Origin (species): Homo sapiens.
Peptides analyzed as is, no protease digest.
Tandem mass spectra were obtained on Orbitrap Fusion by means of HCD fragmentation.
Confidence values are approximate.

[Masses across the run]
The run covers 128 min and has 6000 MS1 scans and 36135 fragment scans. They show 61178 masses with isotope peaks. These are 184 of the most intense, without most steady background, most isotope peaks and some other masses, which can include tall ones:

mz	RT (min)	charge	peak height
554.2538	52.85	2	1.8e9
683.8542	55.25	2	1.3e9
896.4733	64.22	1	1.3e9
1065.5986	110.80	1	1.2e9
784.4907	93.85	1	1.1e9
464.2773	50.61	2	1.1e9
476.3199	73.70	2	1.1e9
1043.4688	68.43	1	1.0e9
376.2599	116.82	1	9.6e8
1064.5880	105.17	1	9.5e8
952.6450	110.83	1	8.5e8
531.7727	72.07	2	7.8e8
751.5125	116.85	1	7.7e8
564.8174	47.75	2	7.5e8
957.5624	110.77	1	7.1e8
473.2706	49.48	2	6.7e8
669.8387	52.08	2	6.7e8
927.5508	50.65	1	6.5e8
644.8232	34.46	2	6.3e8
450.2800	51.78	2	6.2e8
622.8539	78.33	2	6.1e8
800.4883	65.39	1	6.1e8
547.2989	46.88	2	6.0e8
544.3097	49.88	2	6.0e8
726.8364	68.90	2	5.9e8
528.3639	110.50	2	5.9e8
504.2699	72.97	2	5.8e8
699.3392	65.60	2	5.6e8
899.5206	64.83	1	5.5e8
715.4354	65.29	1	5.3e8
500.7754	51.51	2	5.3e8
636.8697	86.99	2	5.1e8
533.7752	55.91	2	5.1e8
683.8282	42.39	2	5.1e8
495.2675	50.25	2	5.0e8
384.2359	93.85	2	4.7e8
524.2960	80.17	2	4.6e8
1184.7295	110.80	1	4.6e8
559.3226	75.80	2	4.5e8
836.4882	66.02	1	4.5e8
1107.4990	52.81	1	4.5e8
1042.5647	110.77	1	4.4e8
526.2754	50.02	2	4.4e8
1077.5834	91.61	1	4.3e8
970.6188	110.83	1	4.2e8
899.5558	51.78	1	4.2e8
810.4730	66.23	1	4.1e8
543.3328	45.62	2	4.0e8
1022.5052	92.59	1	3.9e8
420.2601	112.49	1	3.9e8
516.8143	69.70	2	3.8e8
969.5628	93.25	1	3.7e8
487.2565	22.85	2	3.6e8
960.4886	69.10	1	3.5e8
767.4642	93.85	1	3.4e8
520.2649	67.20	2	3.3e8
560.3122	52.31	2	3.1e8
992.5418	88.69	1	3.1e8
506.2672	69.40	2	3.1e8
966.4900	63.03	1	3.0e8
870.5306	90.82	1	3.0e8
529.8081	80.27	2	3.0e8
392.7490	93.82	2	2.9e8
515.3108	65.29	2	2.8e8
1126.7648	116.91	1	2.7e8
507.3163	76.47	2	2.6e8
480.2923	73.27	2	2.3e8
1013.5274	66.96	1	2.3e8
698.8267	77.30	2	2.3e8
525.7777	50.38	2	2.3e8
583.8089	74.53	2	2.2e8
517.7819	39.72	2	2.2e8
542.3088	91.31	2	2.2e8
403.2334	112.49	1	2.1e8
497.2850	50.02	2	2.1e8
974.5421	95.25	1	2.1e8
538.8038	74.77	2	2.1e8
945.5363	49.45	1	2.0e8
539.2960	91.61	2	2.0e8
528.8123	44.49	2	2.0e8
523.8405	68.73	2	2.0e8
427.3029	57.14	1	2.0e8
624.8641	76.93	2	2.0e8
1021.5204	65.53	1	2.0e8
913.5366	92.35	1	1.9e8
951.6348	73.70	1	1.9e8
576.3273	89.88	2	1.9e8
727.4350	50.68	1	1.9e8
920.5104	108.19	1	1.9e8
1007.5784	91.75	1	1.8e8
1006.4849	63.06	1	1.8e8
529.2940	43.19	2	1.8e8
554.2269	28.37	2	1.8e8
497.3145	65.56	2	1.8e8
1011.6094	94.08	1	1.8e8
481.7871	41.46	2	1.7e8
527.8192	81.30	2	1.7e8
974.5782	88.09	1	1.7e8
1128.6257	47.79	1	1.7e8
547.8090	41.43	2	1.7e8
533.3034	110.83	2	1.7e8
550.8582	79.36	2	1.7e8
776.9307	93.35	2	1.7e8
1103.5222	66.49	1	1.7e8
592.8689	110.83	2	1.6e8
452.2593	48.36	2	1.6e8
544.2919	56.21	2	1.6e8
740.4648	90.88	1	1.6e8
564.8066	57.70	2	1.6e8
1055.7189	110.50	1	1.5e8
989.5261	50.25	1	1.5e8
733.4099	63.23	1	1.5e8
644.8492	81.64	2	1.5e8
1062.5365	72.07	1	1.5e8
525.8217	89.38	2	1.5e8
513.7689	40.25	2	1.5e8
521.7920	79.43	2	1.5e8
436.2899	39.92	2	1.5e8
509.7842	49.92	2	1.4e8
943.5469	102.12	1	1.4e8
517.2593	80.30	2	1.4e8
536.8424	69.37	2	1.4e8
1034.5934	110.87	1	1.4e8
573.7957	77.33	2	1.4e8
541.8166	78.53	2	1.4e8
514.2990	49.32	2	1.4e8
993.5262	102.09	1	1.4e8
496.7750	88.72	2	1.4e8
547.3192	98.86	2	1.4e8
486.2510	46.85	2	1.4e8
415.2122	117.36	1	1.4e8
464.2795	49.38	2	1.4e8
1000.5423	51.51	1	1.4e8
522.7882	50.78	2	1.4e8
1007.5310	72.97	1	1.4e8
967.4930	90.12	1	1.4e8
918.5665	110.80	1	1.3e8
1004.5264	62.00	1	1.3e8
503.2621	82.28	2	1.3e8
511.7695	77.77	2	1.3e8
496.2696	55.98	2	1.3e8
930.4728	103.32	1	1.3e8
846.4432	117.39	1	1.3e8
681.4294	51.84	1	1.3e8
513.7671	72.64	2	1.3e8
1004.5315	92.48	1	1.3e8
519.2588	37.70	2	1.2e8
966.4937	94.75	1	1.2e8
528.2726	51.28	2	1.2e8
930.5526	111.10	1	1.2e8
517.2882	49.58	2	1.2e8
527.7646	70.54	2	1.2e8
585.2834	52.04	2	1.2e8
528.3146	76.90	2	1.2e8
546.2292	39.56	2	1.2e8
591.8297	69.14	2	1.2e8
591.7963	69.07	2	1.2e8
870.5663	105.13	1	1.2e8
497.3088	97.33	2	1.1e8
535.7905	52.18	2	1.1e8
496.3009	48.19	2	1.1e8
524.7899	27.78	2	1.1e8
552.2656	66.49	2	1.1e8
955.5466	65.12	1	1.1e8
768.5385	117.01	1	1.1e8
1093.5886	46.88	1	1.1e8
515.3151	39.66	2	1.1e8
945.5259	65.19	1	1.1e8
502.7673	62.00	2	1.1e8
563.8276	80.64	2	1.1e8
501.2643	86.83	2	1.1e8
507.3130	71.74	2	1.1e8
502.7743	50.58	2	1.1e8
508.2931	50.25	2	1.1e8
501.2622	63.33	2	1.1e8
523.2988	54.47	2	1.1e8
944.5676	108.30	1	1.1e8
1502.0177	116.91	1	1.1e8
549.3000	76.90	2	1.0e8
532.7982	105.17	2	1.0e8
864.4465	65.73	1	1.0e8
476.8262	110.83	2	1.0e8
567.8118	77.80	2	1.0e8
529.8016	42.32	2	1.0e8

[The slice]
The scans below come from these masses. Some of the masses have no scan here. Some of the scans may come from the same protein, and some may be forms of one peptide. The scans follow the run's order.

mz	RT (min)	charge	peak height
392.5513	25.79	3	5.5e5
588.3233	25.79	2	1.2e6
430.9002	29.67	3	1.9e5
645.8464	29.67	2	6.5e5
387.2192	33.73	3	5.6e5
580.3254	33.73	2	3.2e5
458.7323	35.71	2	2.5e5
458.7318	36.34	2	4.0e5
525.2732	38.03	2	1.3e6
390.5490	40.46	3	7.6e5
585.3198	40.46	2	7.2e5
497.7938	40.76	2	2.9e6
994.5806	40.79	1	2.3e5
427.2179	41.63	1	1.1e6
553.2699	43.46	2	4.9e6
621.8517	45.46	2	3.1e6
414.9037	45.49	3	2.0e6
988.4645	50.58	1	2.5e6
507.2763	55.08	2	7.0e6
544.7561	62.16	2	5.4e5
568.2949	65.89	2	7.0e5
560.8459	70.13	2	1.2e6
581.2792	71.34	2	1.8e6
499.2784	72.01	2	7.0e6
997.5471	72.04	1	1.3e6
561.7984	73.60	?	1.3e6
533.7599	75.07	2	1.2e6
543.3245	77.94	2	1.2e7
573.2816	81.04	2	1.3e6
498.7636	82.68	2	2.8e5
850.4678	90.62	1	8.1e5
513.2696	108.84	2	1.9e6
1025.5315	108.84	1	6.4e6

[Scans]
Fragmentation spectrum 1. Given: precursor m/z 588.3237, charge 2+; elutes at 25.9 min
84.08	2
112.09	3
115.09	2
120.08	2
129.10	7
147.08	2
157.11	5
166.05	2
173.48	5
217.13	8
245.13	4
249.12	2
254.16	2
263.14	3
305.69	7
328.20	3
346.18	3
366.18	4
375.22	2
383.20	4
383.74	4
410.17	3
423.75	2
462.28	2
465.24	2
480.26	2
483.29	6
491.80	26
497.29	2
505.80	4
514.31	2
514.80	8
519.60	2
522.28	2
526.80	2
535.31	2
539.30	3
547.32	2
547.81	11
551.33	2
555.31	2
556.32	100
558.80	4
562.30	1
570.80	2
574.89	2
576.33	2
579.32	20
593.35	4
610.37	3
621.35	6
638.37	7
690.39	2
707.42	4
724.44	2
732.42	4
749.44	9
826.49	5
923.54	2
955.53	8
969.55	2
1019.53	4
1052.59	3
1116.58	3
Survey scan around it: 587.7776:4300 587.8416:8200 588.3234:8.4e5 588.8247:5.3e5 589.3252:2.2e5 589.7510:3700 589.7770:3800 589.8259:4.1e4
Best hit: RPERVKPFM(ox)
ID confidence: 99%
Interpreted peaks: {"84.08": "immonium K-NH3", "112.09": "immonium R-NH3", "120.08": "immonium F", "166.05": "y1", "249.12": "y2-CH4SO", "254.16": "b2", "346.18": "y3-CH4SO", "366.18": "b3-NH3", "375.22": "b6-NH3 2+", "383.20": "b3", "383.74": "b6 2+", "410.17": "y3", "423.75": "b7-NH3 2+", "497.29": "b8-NH3 2+", "505.80": "b8 2+", "522.28": "b4-NH3", "539.30": "b4", "556.32": "precursor-CH4SO 2+", "579.32": "precursor-H2O 2+", "610.37": "internal PERVK", "621.35": "b5-NH3", "638.37": "b5", "707.42": "internal PERVKP", "749.44": "b6-NH3", "955.53": "y8-CH4SO", "1019.53": "y8"}

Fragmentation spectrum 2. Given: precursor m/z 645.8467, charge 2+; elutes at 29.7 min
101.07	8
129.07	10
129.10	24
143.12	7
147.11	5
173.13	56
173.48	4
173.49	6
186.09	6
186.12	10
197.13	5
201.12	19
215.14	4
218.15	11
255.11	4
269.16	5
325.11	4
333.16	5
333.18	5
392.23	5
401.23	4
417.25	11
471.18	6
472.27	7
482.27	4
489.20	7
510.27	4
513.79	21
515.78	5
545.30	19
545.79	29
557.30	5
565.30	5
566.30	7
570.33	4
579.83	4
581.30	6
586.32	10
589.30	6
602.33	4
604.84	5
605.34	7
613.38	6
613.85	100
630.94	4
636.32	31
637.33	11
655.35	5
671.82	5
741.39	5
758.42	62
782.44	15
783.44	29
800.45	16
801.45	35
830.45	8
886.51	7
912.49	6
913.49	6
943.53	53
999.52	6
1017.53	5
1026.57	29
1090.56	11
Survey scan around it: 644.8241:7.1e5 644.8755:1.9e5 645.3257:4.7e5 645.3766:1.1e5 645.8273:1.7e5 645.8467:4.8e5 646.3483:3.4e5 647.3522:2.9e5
Best hit: SLM(ox)GKNVQREL
ID confidence: 99%
Interpreted peaks: {"101.07": "immonium Q", "173.13": "a2", "201.12": "b2", "333.16": "internal M(ox)GK", "417.25": "y3", "472.27": "y8 2+", "513.79": "y9-CH4SO 2+", "515.78": "b9 2+", "545.30": "y4", "545.79": "y9 2+", "570.33": "y10-CH4SO 2+", "602.33": "y10 2+", "613.85": "precursor-CH4SO 2+", "637.33": "precursor-NH3 2+", "741.39": "y6-NH3", "758.42": "y6", "886.51": "y7", "943.53": "y8", "1026.57": "y9-CH4SO", "1090.56": "y9"}

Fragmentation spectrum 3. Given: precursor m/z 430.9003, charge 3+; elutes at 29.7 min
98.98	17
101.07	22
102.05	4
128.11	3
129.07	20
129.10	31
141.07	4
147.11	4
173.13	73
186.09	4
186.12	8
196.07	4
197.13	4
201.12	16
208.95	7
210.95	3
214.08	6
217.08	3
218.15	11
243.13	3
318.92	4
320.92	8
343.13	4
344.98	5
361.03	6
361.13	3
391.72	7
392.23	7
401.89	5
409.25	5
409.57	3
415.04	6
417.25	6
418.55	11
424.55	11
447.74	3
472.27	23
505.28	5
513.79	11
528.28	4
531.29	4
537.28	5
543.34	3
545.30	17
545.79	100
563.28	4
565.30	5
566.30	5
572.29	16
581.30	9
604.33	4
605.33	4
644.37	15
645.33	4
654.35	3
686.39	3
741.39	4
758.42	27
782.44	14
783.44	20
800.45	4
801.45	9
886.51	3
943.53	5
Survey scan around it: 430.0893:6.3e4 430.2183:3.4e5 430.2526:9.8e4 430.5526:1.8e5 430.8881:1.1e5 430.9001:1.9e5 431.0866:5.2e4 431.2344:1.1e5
The same neutral mass as scan 2, in a different charge state and at about the same time. The peaks in common include scan 2's b2, y3, y4, y6, y7, y8, y8 2+ and y9 2+.
Best hit: SLM(ox)GKNVQREL
ID confidence: 99%
Interpreted peaks: {"101.07": "immonium Q", "102.05": "immonium E", "173.13": "a2", "186.12": "internal GK", "201.12": "b2", "243.13": "y2-H2O", "401.89": "y10 3+", "409.57": "precursor-CH4SO 3+", "417.25": "y3", "472.27": "y8 2+", "513.79": "y9-CH4SO 2+", "528.28": "y4-NH3", "537.28": "y9-NH3 2+", "545.30": "y4", "545.79": "y9 2+", "644.37": "y5", "741.39": "y6-NH3", "758.42": "y6", "886.51": "y7", "943.53": "y8"}

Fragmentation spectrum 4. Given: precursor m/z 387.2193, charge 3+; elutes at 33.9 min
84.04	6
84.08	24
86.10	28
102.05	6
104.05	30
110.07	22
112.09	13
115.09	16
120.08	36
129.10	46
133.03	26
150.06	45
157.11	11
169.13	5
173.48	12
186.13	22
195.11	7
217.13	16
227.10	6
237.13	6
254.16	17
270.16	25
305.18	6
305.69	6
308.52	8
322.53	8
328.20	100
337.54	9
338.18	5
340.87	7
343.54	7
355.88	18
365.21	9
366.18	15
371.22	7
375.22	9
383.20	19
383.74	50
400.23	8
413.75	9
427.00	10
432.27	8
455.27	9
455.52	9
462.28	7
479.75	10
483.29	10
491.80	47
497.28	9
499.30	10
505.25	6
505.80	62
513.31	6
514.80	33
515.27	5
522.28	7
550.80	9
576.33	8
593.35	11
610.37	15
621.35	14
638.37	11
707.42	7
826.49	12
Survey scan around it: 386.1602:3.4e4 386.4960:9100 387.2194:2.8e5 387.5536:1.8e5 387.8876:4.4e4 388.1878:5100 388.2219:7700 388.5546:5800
Compared with scan 1, this peptide measures about 16.00 Da lighter. Recurring here: scan 1's b2, b3, b5, b6 2+ and b8 2+. Moved by the same mass: that scan's y1 to 150.06.
Best hit: RPERVKPFM
ID confidence: 99%
Interpreted peaks: {"84.04": "immonium E-H2O", "84.08": "immonium K-NH3", "102.05": "immonium E", "104.05": "immonium M", "112.09": "immonium R-NH3", "120.08": "immonium F", "150.06": "y1", "237.13": "b2-NH3", "254.16": "b2", "270.16": "b4 2+", "366.18": "b3-NH3", "375.22": "b6-NH3 2+", "383.20": "b3", "383.74": "b6 2+", "432.27": "b7 2+", "497.28": "b8-NH3 2+", "505.80": "b8 2+", "513.31": "internal ERVK", "522.28": "y4", "610.37": "internal PERVK", "621.35": "y5", "638.37": "b5", "707.42": "internal PERVKP"}

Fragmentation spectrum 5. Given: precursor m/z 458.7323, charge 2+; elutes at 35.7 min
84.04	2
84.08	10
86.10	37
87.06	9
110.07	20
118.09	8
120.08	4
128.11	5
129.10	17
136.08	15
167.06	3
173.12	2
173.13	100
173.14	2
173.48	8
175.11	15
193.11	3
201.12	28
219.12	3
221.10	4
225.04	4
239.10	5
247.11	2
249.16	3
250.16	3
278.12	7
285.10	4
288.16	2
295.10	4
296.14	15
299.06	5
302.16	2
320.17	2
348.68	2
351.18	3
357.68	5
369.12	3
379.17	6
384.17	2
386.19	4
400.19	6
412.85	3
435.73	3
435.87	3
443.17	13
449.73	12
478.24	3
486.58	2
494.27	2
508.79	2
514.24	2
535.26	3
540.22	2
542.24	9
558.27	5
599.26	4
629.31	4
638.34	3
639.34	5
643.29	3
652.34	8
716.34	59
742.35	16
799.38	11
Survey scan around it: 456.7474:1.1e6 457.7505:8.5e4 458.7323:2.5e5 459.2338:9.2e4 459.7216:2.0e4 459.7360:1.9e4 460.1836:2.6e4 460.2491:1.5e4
Best hit: SLSAHM(ox)VGV
ID confidence: 99%
Interpreted peaks: {"86.10": "immonium L/I", "110.07": "immonium H", "118.09": "y1", "173.13": "a2", "175.11": "y2", "201.12": "b2", "219.12": "internal M(ox)V-CO", "247.11": "internal M(ox)V", "278.12": "internal SAH-H2O", "285.10": "internal HM(ox)", "288.16": "b3", "296.14": "internal SAH", "384.17": "internal HM(ox)V", "400.19": "b8 2+", "443.17": "internal SAHM(ox)", "449.73": "precursor-H2O 2+", "478.24": "b5-H2O", "494.27": "y5-CH4SO", "558.27": "y5", "629.31": "y6", "643.29": "b6", "652.34": "y7-CH4SO", "716.34": "y7", "742.35": "b7", "799.38": "b8"}

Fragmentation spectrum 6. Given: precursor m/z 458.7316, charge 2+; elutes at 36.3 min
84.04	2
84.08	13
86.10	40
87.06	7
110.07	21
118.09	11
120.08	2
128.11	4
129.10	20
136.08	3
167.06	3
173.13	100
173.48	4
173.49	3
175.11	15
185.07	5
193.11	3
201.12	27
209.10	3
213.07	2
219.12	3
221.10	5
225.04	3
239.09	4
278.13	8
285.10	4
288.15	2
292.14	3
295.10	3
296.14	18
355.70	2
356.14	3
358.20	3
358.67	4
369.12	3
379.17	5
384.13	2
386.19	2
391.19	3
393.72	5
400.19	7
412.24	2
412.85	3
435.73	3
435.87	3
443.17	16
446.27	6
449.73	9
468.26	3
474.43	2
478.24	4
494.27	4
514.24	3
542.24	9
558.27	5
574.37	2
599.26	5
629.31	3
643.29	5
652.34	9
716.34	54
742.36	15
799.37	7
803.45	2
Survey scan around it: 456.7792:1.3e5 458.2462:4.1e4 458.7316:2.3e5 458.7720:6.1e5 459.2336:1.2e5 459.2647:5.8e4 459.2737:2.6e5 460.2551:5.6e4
The same precursor as scan 5. Recurring here: that scan's b7, b8, b8 2+, y1, y2, y5, y6 and y7.
Best hit: SLSAHM(ox)VGV
ID confidence: 99%
Interpreted peaks: {"86.10": "immonium L/I", "110.07": "immonium H", "118.09": "y1", "173.13": "a2", "175.11": "y2", "201.12": "b2", "209.10": "internal AH", "278.13": "internal SAH-H2O", "285.10": "internal HM(ox)", "288.15": "b3", "296.14": "internal SAH", "356.14": "internal AHM(ox)", "358.67": "y7 2+", "391.19": "b8-H2O 2+", "400.19": "b8 2+", "443.17": "internal SAHM(ox)", "449.73": "precursor-H2O 2+", "478.24": "b5-H2O", "494.27": "y5-CH4SO", "558.27": "y5", "629.31": "y6", "643.29": "b6", "652.34": "y7-CH4SO", "716.34": "y7", "742.36": "b7", "799.37": "b8"}

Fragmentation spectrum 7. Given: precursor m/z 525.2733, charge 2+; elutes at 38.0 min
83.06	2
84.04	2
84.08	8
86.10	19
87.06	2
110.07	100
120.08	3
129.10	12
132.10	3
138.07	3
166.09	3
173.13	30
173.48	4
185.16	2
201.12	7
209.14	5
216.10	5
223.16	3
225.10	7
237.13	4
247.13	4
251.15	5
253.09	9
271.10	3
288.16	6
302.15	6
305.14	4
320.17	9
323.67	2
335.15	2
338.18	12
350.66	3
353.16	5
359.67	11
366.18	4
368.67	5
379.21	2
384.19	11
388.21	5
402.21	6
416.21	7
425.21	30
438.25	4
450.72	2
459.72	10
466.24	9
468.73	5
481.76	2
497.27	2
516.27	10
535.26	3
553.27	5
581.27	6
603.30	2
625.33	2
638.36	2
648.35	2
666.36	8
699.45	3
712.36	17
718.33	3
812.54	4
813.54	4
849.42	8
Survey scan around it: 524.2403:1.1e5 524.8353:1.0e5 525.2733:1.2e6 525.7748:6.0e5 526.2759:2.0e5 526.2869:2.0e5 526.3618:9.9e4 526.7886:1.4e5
Best hit: SLHSQLHDL
ID confidence: 99%
Interpreted peaks: {"84.04": "immonium Q-NH3", "86.10": "immonium L/I", "110.07": "immonium H", "132.10": "y1", "173.13": "a2", "201.12": "b2", "216.10": "internal SQ", "223.16": "internal LH-CO", "225.10": "internal HS", "247.13": "y2", "251.15": "internal LH", "253.09": "internal HD", "320.17": "b3-H2O", "335.15": "internal HSQ-H2O", "338.18": "b3", "353.16": "internal HSQ", "366.18": "y3-H2O", "379.21": "internal QLH", "384.19": "y3", "402.21": "b7 2+", "416.21": "y7-H2O 2+", "425.21": "b4", "450.72": "b8-H2O 2+", "459.72": "b8 2+", "466.24": "internal LHSQ", "481.76": "y8 2+", "497.27": "y4", "516.27": "precursor-H2O 2+", "535.26": "b5-H2O", "553.27": "b5", "625.33": "y5", "638.36": "a6", "648.35": "b6-H2O", "666.36": "b6", "712.36": "y6", "849.42": "y7"}

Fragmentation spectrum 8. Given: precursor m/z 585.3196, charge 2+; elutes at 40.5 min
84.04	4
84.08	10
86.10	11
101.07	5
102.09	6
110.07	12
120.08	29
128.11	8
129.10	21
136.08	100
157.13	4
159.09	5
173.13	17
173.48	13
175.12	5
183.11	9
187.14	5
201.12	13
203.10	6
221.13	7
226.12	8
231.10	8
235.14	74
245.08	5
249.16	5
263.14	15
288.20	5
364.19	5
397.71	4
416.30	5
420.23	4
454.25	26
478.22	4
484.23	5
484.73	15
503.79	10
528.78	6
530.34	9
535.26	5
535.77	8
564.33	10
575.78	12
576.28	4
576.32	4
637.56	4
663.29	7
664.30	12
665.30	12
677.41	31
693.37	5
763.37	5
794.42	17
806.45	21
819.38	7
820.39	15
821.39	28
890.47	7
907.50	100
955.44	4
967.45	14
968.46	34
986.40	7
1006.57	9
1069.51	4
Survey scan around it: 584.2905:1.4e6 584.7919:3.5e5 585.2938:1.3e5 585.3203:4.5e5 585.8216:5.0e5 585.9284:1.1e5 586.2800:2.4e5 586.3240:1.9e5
Best hit: YVTEFNKRL
ID confidence: 99%
Interpreted peaks: {"84.04": "immonium E-H2O", "84.08": "immonium K-NH3", "86.10": "immonium L/I", "120.08": "immonium F", "136.08": "immonium Y", "173.13": "internal VT-CO", "183.11": "internal VT-H2O", "201.12": "internal VT", "203.10": "internal TE-CO", "231.10": "internal TE", "235.14": "a2", "263.14": "b2", "288.20": "y2", "364.19": "b3", "416.30": "y3", "454.25": "y7 2+", "503.79": "y8 2+", "530.34": "y4", "677.41": "y5", "806.45": "y6", "890.47": "y7-NH3", "907.50": "y7", "1006.57": "y8"}

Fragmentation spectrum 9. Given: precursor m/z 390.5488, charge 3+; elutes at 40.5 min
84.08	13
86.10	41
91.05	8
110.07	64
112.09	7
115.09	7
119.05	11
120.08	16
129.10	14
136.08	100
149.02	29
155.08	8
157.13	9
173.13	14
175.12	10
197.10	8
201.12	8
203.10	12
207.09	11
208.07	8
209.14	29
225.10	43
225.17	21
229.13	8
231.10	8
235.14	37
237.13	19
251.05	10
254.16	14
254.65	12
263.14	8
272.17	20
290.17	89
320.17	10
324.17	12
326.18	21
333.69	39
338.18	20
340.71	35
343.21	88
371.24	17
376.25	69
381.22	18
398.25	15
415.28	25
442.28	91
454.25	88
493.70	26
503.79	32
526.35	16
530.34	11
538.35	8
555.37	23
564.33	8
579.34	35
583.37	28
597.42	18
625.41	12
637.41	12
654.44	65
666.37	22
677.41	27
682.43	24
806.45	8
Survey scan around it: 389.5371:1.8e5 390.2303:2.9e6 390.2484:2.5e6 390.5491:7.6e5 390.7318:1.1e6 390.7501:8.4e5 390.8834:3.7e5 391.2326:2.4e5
Same neutral mass as scan 8, at another charge and at about the same time. Shared peaks include scan 8's b2, y4, y5, y6, y7 2+ and y8 2+.
Best hit: YVTEFNKRL
ID confidence: 99%
Interpreted peaks: {"84.08": "immonium K-NH3", "86.10": "immonium L/I", "112.09": "immonium R-NH3", "120.08": "immonium F", "136.08": "immonium Y", "235.14": "a2", "263.14": "b2", "454.25": "y7 2+", "503.79": "y8 2+", "530.34": "y4", "677.41": "y5", "806.45": "y6"}

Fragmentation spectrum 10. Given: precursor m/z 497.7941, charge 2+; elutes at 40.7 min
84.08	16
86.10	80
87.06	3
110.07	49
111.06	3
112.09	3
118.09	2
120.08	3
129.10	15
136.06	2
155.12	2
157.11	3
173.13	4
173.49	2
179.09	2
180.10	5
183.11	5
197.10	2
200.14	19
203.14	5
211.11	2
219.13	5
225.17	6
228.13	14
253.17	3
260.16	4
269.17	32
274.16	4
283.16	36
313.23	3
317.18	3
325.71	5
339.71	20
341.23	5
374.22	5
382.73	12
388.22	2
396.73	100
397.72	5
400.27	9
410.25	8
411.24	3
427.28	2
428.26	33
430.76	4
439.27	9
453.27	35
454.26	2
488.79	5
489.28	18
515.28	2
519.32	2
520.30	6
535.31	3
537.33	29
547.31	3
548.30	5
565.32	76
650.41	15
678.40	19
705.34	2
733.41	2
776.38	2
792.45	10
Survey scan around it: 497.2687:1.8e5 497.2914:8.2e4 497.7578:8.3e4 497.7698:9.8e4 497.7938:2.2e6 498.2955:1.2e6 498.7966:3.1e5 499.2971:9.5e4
Best hit: RLASHLNLA
ID confidence: 99%
Interpreted peaks: {"86.10": "immonium L/I", "87.06": "immonium N", "110.07": "immonium H", "112.09": "immonium R-NH3", "200.14": "internal LN-CO", "203.14": "y2", "228.13": "internal LN", "253.17": "b2-NH3", "274.16": "b5-H2O 2+", "283.16": "b5 2+", "313.23": "a3", "317.18": "y3", "339.71": "b6 2+", "341.23": "b3", "388.22": "b7-NH3 2+", "396.73": "b7 2+", "400.27": "a4", "410.25": "b4-H2O", "411.24": "b4-NH3", "428.26": "b4", "453.27": "b8 2+", "488.79": "precursor-H2O 2+", "489.28": "precursor-NH3 2+", "537.33": "a5", "547.31": "b5-H2O", "548.30": "b5-NH3", "565.32": "b5", "650.41": "a6", "678.40": "b6", "792.45": "b7"}

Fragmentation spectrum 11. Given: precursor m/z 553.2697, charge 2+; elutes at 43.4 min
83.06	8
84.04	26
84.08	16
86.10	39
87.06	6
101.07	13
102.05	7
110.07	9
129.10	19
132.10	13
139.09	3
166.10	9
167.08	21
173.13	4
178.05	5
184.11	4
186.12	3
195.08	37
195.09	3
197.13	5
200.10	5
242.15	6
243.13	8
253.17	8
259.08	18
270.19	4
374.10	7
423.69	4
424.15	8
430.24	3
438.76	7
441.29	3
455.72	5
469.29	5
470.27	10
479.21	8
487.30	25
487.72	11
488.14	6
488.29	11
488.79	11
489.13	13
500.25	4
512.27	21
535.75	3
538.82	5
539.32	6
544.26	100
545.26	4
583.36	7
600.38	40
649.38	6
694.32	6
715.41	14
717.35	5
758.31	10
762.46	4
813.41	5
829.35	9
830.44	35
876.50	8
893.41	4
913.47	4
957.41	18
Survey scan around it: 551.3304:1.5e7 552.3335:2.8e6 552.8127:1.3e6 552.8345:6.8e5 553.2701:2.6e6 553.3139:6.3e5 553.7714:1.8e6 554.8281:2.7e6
Best hit: QM(ox)DDLRAQI
ID confidence: 99%
Interpreted peaks: {"84.04": "immonium Q-NH3", "86.10": "immonium L/I", "101.07": "a1", "132.10": "y1", "200.10": "internal AQ", "242.15": "y2-H2O", "243.13": "y2-NH3", "259.08": "b2-NH3", "270.19": "internal LR", "374.10": "b3-NH3", "423.69": "b7 2+", "469.29": "y4-H2O", "470.27": "y4-NH3", "479.21": "b8-NH3 2+", "487.30": "y4", "487.72": "b8 2+", "488.14": "b4-H2O", "489.13": "b4-NH3", "500.25": "internal DDLR", "544.26": "precursor-H2O 2+", "583.36": "y5-NH3", "600.38": "y5", "715.41": "y6", "758.31": "b6-NH3", "813.41": "y7-NH3", "829.35": "b7-NH3", "830.44": "y7", "913.47": "y8-CH4SO", "957.41": "b8-NH3"}

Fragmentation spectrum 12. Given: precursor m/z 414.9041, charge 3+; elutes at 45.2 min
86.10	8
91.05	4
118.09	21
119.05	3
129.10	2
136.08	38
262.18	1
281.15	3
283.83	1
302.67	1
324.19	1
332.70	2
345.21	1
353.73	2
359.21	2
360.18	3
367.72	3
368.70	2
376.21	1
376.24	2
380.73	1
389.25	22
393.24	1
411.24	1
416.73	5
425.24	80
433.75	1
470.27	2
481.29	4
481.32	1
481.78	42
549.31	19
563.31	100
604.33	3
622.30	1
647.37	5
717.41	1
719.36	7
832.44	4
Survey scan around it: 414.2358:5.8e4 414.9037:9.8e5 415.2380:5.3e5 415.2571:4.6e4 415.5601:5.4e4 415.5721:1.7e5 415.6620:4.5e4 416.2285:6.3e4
Best hit: LPRRPNDIYV
ID confidence: 95%
Interpreted peaks: {"86.10": "immonium L/I", "118.09": "y1", "136.08": "immonium Y", "262.18": "b4 2+", "281.15": "y2", "359.21": "b6-NH3 2+", "367.72": "b6 2+", "416.73": "b7-NH3 2+", "425.24": "b7 2+", "481.78": "b8 2+", "563.31": "b9 2+", "717.41": "b6-NH3", "832.44": "b7-NH3"}

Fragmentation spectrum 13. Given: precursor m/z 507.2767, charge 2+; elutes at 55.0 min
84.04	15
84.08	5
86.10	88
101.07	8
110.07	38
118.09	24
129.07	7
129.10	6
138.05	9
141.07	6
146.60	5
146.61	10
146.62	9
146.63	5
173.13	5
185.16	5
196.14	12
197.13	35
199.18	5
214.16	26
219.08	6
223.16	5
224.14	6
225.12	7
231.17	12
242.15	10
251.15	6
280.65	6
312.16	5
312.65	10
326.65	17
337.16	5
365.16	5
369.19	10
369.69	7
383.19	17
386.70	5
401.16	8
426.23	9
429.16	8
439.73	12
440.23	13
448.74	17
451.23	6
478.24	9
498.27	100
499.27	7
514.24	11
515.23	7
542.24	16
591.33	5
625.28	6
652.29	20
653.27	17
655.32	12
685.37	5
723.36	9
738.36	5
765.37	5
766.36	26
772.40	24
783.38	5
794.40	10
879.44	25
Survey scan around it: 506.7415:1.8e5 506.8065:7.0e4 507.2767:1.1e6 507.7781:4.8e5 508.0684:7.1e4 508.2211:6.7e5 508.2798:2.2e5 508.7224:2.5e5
Best hit: QLSGM(ox)HLLV
ID confidence: 99%
Interpreted peaks: {"84.04": "immonium Q-NH3", "86.10": "immonium L/I", "101.07": "a1", "110.07": "immonium H", "118.09": "y1", "214.16": "a2", "223.16": "internal HL-CO", "224.14": "b2-H2O", "225.12": "b2-NH3", "231.17": "y2", "242.15": "b2", "251.15": "internal HL", "312.16": "b3-NH3", "326.65": "b6-H2O 2+", "383.19": "b7-H2O 2+", "386.70": "y7 2+", "429.16": "internal SGM(ox)H", "439.73": "b8-H2O 2+", "440.23": "b8-NH3 2+", "448.74": "b8 2+", "498.27": "precursor-H2O 2+", "515.23": "b5-H2O", "652.29": "b6-H2O", "653.27": "b6-NH3", "685.37": "y6", "765.37": "b7-H2O", "766.36": "b7-NH3", "772.40": "y7", "783.38": "b7", "879.44": "b8-NH3"}

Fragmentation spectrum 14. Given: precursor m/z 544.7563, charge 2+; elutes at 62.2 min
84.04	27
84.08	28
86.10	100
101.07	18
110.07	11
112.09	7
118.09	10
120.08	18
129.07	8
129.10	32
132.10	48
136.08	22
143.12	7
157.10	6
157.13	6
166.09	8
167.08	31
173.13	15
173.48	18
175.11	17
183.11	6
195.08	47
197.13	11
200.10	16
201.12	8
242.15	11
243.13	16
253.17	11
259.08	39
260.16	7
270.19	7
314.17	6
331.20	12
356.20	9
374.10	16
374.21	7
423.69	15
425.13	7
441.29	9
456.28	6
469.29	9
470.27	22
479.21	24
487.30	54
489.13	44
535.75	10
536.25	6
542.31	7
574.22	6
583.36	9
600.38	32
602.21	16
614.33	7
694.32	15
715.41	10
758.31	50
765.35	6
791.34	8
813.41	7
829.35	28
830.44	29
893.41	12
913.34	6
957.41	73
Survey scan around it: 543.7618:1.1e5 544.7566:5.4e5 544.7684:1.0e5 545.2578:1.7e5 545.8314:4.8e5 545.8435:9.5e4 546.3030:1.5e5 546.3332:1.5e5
Against scan 11, the neutral mass is about 17.03 Da lighter. Recurring here: that scan's y1, y4, y5, y6 and y7. Moved by the same mass, divided by the ion's charge: scan 11's b8 2+ to 479.21.
Best hit: (pyro)-QM(ox)DDLRAQI
ID confidence: 99%
Interpreted peaks: {"84.04": "a1", "86.10": "immonium L/I", "101.07": "immonium Q", "112.09": "immonium R-NH3", "132.10": "y1", "195.08": "b2-CH4SO", "200.10": "internal AQ", "242.15": "y2-H2O", "243.13": "y2-NH3", "259.08": "b2", "260.16": "y2", "270.19": "internal LR", "314.17": "y3-NH3", "331.20": "y3", "356.20": "internal RAQ", "374.10": "b3", "425.13": "b4-CH4SO", "469.29": "y4-H2O", "470.27": "y4-NH3", "479.21": "b8 2+", "487.30": "y4", "489.13": "b4", "535.75": "precursor-H2O 2+", "536.25": "precursor-NH3 2+", "574.22": "a5", "583.36": "y5-NH3", "600.38": "y5", "602.21": "b5", "694.32": "b6-CH4SO", "715.41": "y6", "758.31": "b6", "765.35": "b7-CH4SO", "813.41": "y7-NH3", "829.35": "b7", "830.44": "y7", "893.41": "b8-CH4SO", "957.41": "b8"}

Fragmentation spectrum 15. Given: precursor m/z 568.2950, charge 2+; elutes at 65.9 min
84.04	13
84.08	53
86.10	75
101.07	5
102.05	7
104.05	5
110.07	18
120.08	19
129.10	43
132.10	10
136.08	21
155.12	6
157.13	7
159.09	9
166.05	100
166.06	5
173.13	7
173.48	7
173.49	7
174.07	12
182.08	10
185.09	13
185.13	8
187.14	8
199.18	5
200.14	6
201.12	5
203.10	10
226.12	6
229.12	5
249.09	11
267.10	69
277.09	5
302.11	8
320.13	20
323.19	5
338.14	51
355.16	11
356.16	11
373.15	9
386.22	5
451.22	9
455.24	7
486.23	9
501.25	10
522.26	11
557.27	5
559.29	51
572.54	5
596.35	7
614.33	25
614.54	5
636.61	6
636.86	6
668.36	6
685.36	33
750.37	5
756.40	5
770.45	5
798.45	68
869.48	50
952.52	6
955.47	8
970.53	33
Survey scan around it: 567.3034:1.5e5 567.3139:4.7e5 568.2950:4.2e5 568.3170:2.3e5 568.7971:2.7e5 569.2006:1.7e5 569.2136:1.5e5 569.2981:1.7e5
Best hit: KAWDIAIATM(ox)
ID confidence: 99%
Interpreted peaks: {"84.08": "immonium K-NH3", "86.10": "immonium L/I", "102.05": "y1-CH4SO", "104.05": "immonium M", "157.13": "internal IA-CO", "159.09": "immonium W", "166.05": "y1", "185.13": "internal IA", "200.14": "b2", "201.12": "internal DI-CO", "203.10": "y2-CH4SO", "229.12": "internal DI", "249.09": "y2-H2O", "267.10": "y2", "302.11": "internal WD", "320.13": "y3-H2O", "338.14": "y3", "373.15": "internal AWD", "386.22": "b3", "451.22": "y4", "486.23": "internal AWDI", "501.25": "b4", "522.26": "y5", "559.29": "precursor-H2O 2+", "614.33": "b5", "685.36": "b6", "750.37": "y7", "770.45": "a7", "798.45": "b7", "869.48": "b8", "952.52": "b9-H2O", "970.53": "b9"}

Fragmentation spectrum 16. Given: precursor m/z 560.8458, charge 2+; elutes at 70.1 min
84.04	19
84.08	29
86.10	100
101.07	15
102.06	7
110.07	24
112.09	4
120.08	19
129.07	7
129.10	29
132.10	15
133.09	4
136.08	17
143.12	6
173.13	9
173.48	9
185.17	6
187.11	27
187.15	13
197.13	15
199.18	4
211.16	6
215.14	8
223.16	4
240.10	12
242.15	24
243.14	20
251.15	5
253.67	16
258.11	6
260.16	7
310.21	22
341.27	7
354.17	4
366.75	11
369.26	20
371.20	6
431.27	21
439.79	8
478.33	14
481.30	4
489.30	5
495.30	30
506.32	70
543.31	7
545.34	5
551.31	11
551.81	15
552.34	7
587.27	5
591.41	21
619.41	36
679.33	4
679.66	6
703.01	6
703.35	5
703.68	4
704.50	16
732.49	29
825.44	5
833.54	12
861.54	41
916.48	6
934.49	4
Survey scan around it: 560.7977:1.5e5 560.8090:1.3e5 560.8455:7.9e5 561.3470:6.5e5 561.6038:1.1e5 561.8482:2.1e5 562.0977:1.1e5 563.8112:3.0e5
Best hit: RVLHLLEQI
ID confidence: 99%
Interpreted peaks: {"84.04": "immonium E-H2O", "86.10": "immonium L/I", "101.07": "immonium Q", "102.06": "immonium E", "110.07": "immonium H", "112.09": "immonium R-NH3", "132.10": "y1", "223.16": "internal LH-CO", "240.10": "internal EQ-H2O", "242.15": "y2-H2O", "243.14": "y2-NH3", "251.15": "internal LH", "253.67": "b4 2+", "258.11": "internal EQ", "260.16": "y2", "310.21": "b5 2+", "341.27": "a3", "366.75": "b6 2+", "369.26": "b3", "371.20": "y3-H2O", "431.27": "b7 2+", "478.33": "a4", "489.30": "b4-NH3", "495.30": "b8 2+", "506.32": "b4", "552.34": "precursor-NH3 2+", "591.41": "a5", "619.41": "b5", "704.50": "a6", "732.49": "b6", "833.54": "a7", "861.54": "b7"}

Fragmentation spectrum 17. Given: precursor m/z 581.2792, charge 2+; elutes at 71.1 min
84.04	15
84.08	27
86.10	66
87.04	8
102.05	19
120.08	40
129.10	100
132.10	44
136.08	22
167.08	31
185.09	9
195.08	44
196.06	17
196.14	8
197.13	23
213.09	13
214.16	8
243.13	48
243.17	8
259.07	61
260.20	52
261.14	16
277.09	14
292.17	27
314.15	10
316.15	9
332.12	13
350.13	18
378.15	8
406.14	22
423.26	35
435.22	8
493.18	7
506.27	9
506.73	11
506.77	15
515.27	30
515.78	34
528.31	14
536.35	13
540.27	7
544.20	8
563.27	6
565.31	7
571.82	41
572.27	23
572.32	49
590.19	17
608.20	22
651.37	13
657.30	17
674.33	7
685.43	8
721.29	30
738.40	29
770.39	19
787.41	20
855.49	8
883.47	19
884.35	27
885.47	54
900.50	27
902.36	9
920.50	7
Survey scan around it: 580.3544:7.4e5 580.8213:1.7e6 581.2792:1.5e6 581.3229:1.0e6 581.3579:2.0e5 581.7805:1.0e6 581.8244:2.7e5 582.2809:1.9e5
Best hit: EM(ox)FSDIYKI
ID confidence: 99%
Interpreted peaks: {"84.04": "immonium E-H2O", "84.08": "immonium K-NH3", "86.10": "immonium L/I", "102.05": "a1", "120.08": "immonium F", "132.10": "y1", "136.08": "immonium Y", "213.09": "b2-CH4SO", "243.17": "y2-NH3", "259.07": "b2-H2O", "260.20": "y2", "277.09": "b2", "292.17": "internal YK", "316.15": "internal SDI", "332.12": "internal FSD-H2O", "350.13": "internal FSD", "406.14": "b3-H2O", "423.26": "y3", "493.18": "b4-H2O", "506.73": "b8-H2O 2+", "536.35": "y4", "572.27": "precursor-H2O 2+", "608.20": "b5-H2O", "651.37": "y5", "721.29": "b6-H2O", "738.40": "y6", "884.35": "b7-H2O", "885.47": "y7", "902.36": "b7"}

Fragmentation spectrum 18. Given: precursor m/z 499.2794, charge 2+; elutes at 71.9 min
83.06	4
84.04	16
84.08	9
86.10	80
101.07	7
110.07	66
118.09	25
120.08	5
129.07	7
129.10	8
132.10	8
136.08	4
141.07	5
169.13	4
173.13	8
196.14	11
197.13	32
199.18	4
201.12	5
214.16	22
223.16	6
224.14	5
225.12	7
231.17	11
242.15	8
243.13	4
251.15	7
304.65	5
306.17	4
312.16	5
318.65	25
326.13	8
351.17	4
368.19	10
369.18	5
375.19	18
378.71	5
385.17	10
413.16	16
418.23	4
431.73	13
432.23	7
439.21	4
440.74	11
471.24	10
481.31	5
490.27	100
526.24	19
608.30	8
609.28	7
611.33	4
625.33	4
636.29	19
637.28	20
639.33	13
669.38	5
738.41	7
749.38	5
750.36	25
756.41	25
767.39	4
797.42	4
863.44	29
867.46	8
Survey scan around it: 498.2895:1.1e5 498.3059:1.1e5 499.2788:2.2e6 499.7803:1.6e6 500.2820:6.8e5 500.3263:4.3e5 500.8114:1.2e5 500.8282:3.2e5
Against scan 13, the neutral mass is about 15.99 Da lighter. Shared peaks include scan 13's b2, y1 and y2. Shifted by that mass, divided by the ion's charge: that scan's b7 to 767.39, b8 2+ to 440.74, y6 to 669.38, y7 to 756.41, y7 2+ to 378.71.
Best hit: QLSGMHLLV
ID confidence: 99%
Interpreted peaks: {"84.04": "immonium Q-NH3", "86.10": "immonium L/I", "101.07": "a1", "110.07": "immonium H", "118.09": "y1", "173.13": "internal LS-CO", "201.12": "internal LS", "214.16": "a2", "223.16": "internal HL-CO", "224.14": "b2-H2O", "225.12": "b2-NH3", "231.17": "y2", "242.15": "b2", "251.15": "internal HL", "312.16": "b3-NH3", "318.65": "b6-H2O 2+", "326.13": "internal GMH", "368.19": "b4-H2O", "369.18": "b4-NH3", "375.19": "b7-H2O 2+", "378.71": "y7 2+", "413.16": "internal SGMH", "431.73": "b8-H2O 2+", "432.23": "b8-NH3 2+", "439.21": "internal GMHL", "440.74": "b8 2+", "481.31": "y4", "490.27": "precursor-H2O 2+", "636.29": "b6-H2O", "637.28": "b6-NH3", "669.38": "y6", "749.38": "b7-H2O", "750.36": "b7-NH3", "756.41": "y7", "767.39": "b7", "863.44": "b8-NH3"}

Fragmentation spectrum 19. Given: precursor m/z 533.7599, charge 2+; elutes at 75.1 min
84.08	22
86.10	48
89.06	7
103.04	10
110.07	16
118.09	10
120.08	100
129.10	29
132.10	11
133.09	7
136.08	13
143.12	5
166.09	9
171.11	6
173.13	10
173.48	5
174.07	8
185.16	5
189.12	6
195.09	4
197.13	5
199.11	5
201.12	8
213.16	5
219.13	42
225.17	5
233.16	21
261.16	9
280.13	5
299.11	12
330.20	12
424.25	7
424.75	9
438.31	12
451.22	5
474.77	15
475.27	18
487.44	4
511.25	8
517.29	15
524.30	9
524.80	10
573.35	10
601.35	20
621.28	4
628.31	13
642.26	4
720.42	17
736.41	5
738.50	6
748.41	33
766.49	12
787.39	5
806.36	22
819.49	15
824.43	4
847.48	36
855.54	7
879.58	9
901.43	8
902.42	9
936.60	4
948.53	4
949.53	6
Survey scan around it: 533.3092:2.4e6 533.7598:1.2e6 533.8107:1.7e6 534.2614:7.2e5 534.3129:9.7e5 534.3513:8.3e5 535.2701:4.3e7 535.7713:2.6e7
Best hit: FLGQHGFNF
ID confidence: 90%
Interpreted peaks: {"86.10": "immonium L/I", "110.07": "immonium H", "120.08": "immonium F", "166.09": "y1", "233.16": "a2", "261.16": "b2", "280.13": "y2", "451.22": "b8 2+", "621.28": "y5", "787.39": "b7", "806.36": "y7", "901.43": "b8", "902.42": "y8-NH3"}
Likely also present: RIPAYFVTV [z=2] - y1 118.09, y2 219.13, b5 601.35, b6 748.41, b7 847.48, b8 948.53

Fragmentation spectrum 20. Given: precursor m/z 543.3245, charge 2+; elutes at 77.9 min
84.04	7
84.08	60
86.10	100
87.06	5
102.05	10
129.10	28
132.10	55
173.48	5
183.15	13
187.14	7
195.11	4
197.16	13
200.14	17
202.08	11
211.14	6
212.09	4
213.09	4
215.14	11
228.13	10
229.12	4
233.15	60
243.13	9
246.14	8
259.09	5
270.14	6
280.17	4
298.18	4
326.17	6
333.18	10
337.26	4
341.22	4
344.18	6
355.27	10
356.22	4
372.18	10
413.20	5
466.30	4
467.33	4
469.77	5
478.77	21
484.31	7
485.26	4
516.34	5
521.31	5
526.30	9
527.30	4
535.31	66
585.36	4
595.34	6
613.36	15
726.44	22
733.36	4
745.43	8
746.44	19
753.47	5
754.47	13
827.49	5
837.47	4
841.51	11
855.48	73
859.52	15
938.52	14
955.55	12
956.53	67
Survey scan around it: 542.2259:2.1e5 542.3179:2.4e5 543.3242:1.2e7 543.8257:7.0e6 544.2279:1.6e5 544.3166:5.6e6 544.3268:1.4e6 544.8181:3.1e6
Best hit: KMLGIPISNI
ID confidence: 70%
Lower-ranked matches: ELLKELLDL (confidence 10%)
More than one sequence is compatible with the scan.
Interpreted peaks for the leading candidate: {"84.08": "immonium K-NH3", "86.10": "immonium L/I", "87.06": "immonium N", "132.10": "y1", "228.13": "y2-H2O", "229.12": "y2-NH3", "246.14": "y2", "333.18": "y3", "526.30": "b5-NH3", "753.47": "b7"}
Likely also present: KLIEELETL [z=2] - y2 233.15, b3 355.27, b4 484.31, b5 613.36, b6 726.44, y6 733.36, b7 855.48, b8 956.53

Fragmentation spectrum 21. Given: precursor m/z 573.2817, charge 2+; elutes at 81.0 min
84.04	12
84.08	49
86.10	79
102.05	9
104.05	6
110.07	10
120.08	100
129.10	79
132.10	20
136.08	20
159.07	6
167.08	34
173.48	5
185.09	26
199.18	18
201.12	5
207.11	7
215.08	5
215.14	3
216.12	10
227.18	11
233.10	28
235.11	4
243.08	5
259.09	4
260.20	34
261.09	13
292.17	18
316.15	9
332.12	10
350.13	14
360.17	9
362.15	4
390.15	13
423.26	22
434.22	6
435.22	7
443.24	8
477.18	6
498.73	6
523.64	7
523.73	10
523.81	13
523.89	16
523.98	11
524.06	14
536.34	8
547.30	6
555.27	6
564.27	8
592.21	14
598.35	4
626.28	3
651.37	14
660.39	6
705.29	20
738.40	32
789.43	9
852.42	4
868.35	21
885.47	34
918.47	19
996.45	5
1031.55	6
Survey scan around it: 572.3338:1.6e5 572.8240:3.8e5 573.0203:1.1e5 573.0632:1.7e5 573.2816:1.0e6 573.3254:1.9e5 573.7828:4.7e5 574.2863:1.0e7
Relative to scan 17, this peptide measures about 15.99 Da lighter. Recurring here: that scan's y1, y2, y3, y4, y5, y6 and y7. Moved by the same mass: scan 17's b2 to 261.09.
Best hit: EMFSDIYKI
ID confidence: 99%
Interpreted peaks: {"84.04": "immonium E-H2O", "84.08": "immonium K-NH3", "86.10": "immonium L/I", "102.05": "a1", "104.05": "immonium M", "120.08": "immonium F", "132.10": "y1", "136.08": "immonium Y", "207.11": "internal FS-CO", "233.10": "a2", "235.11": "internal FS", "243.08": "b2-H2O", "260.20": "y2", "261.09": "b2", "292.17": "internal YK", "316.15": "internal SDI", "332.12": "internal FSD-H2O", "350.13": "internal FSD", "390.15": "b3-H2O", "423.26": "y3", "443.24": "y7 2+", "477.18": "b4-H2O", "498.73": "b8-H2O 2+", "536.34": "y4", "564.27": "precursor-H2O 2+", "592.21": "b5-H2O", "651.37": "y5", "705.29": "b6-H2O", "738.40": "y6", "868.35": "b7-H2O", "885.47": "y7", "996.45": "b8-H2O"}

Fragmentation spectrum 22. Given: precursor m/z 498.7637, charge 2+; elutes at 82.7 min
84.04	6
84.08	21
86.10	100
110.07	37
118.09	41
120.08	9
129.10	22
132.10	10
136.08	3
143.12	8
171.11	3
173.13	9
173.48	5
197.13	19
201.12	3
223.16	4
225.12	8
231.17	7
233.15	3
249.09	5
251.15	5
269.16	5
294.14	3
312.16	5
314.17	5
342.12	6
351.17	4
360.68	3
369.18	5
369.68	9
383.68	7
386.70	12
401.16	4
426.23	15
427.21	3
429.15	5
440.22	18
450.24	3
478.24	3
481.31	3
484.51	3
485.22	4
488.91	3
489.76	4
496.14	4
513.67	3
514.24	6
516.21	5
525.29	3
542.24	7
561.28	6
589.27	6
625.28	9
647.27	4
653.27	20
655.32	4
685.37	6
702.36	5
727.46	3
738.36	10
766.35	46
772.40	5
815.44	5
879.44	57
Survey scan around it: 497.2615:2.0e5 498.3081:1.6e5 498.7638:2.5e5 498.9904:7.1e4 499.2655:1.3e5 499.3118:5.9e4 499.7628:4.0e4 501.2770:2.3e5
Compared with scan 13, this peptide measures about 17.03 Da lighter. Shared peaks include scan 13's y1, y2, y6, y7 and y7 2+. Moved by the same mass, divided by the ion's charge: scan 13's b2 to 225.12, b7 to 766.35, b8 2+ to 440.22.
Best hit: (pyro)-QLSGM(ox)HLLV
ID confidence: 99%
Interpreted peaks: {"84.04": "a1", "86.10": "immonium L/I", "110.07": "immonium H", "118.09": "y1", "173.13": "internal LS-CO", "197.13": "a2", "201.12": "internal LS", "223.16": "internal HL-CO", "225.12": "b2", "231.17": "y2", "251.15": "internal HL", "294.14": "b3-H2O", "312.16": "b3", "342.12": "internal GM(ox)H", "351.17": "b4-H2O", "369.18": "b4", "383.68": "b7 2+", "386.70": "y7 2+", "429.15": "internal SGM(ox)H", "440.22": "b8 2+", "481.31": "y4", "489.76": "precursor-H2O 2+", "516.21": "b5", "589.27": "b6-CH4SO", "625.28": "a6", "653.27": "b6", "685.37": "y6", "702.36": "b7-CH4SO", "738.36": "a7", "766.35": "b7", "772.40": "y7", "815.44": "b8-CH4SO", "879.44": "b8"}

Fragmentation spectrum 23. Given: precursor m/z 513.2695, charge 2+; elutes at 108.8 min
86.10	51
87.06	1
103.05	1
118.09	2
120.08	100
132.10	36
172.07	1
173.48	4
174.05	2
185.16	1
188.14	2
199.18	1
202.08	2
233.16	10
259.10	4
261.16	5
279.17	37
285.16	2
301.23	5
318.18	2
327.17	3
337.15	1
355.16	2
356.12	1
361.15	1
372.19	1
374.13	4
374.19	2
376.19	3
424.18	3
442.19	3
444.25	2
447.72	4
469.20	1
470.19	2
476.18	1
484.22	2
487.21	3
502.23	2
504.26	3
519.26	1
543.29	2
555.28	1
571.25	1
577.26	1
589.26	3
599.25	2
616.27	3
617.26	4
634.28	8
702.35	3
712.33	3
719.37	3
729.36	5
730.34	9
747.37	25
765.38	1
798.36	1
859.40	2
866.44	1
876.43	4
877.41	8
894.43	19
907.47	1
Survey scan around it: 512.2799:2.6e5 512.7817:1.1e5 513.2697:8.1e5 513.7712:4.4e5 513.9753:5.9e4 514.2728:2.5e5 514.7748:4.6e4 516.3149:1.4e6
Best hit: FLDSNGLFL
ID confidence: 99%
Interpreted peaks: {"86.10": "immonium L/I", "87.06": "immonium N", "120.08": "immonium F", "132.10": "y1", "172.07": "internal NG", "202.08": "internal SN", "233.16": "a2", "259.10": "internal SNG", "261.16": "b2", "279.17": "y2", "285.16": "internal NGL", "318.18": "internal GLF", "372.19": "internal SNGL", "374.13": "internal DSNG", "376.19": "b3", "504.26": "precursor-H2O 2+", "577.26": "b5", "616.27": "b6-H2O", "617.26": "b6-NH3", "634.28": "b6", "719.37": "a7", "729.36": "b7-H2O", "730.34": "b7-NH3", "747.37": "b7", "765.38": "y7", "866.44": "a8", "876.43": "b8-H2O", "877.41": "b8-NH3", "894.43": "b8"}

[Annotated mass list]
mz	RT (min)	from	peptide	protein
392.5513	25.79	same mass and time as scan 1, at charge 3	RPERVKPFM(ox)	TPT1
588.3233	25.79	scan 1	RPERVKPFM(ox)	TPT1
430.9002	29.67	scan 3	SLM(ox)GKNVQREL	ALPK1
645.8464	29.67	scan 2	SLM(ox)GKNVQREL	ALPK1
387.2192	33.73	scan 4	RPERVKPFM	TPT1
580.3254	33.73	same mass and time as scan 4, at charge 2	RPERVKPFM	TPT1
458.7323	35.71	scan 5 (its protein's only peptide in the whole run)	SLSAHM(ox)VGV	ZDHHC8 (rests on one peptide)
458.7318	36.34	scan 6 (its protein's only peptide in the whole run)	SLSAHM(ox)VGV	ZDHHC8 (rests on one peptide)
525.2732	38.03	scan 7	SLHSQLHDL	ALPK1
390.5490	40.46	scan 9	YVTEFNKRL	ALPK1
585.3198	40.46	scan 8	YVTEFNKRL	ALPK1
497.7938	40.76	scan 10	RLASHLNLA	FKBP4
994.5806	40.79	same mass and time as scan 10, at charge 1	RLASHLNLA	FKBP4
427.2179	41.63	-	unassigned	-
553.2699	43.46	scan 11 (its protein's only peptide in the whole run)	QM(ox)DDLRAQI	UBE2T (rests on one peptide)
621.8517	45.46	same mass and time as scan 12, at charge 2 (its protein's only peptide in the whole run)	LPRRPNDIYV	POP7 (rests on one peptide)
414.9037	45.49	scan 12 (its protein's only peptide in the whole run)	LPRRPNDIYV	POP7 (rests on one peptide)
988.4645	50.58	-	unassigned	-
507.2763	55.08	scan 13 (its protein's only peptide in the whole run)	QLSGM(ox)HLLV	HSPBP1 (rests on one peptide)
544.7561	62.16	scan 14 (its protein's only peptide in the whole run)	(pyro)-QM(ox)DDLRAQI	UBE2T (rests on one peptide)
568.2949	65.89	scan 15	KAWDIAIATM(ox)	FKBP4
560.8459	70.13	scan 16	RVLHLLEQI	APC
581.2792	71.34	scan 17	EM(ox)FSDIYKI	TPT1 (or a close relative)
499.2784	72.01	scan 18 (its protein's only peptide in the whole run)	QLSGMHLLV	HSPBP1 (rests on one peptide)
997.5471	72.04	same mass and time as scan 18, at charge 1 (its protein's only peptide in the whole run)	QLSGMHLLV	HSPBP1 (rests on one peptide)
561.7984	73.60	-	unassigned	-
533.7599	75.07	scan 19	FLGQHGFNF	YTHDF2 (or a close relative)
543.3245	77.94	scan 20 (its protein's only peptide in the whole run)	KMLGIPISNI (uncertain)	IFI44L, if the peptide is right (rests on one peptide)
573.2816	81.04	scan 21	EMFSDIYKI	TPT1 (or a close relative)
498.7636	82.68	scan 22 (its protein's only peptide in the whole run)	(pyro)-QLSGM(ox)HLLV	HSPBP1 (rests on one peptide)
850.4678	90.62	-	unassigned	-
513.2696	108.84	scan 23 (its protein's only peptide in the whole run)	FLDSNGLFL	CLN6 (rests on one peptide)
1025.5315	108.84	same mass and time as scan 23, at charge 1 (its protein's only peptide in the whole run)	FLDSNGLFL	CLN6 (rests on one peptide)

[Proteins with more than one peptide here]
- Scans 1, 4, 17 and 21: 2 peptides of Translationally-controlled tumor protein (TPT1, P13693). These scans cover residues 12-20 and 107-115 of its 172 residues. 1 of the peptides could also come from a close relative.
- Scans 2, 3, 7, 8 and 9: 3 peptides of Alpha-protein kinase 1 (ALPK1, Q96QP1). These scans cover residues 521-531, 640-648 and 1091-1099 of its 1244 residues.
- Scans 10 and 15: 2 peptides of Peptidyl-prolyl cis-trans isomerase FKBP4 (FKBP4, Q02790). These scans cover residues 88-97 and 318-326 of its 459 residues.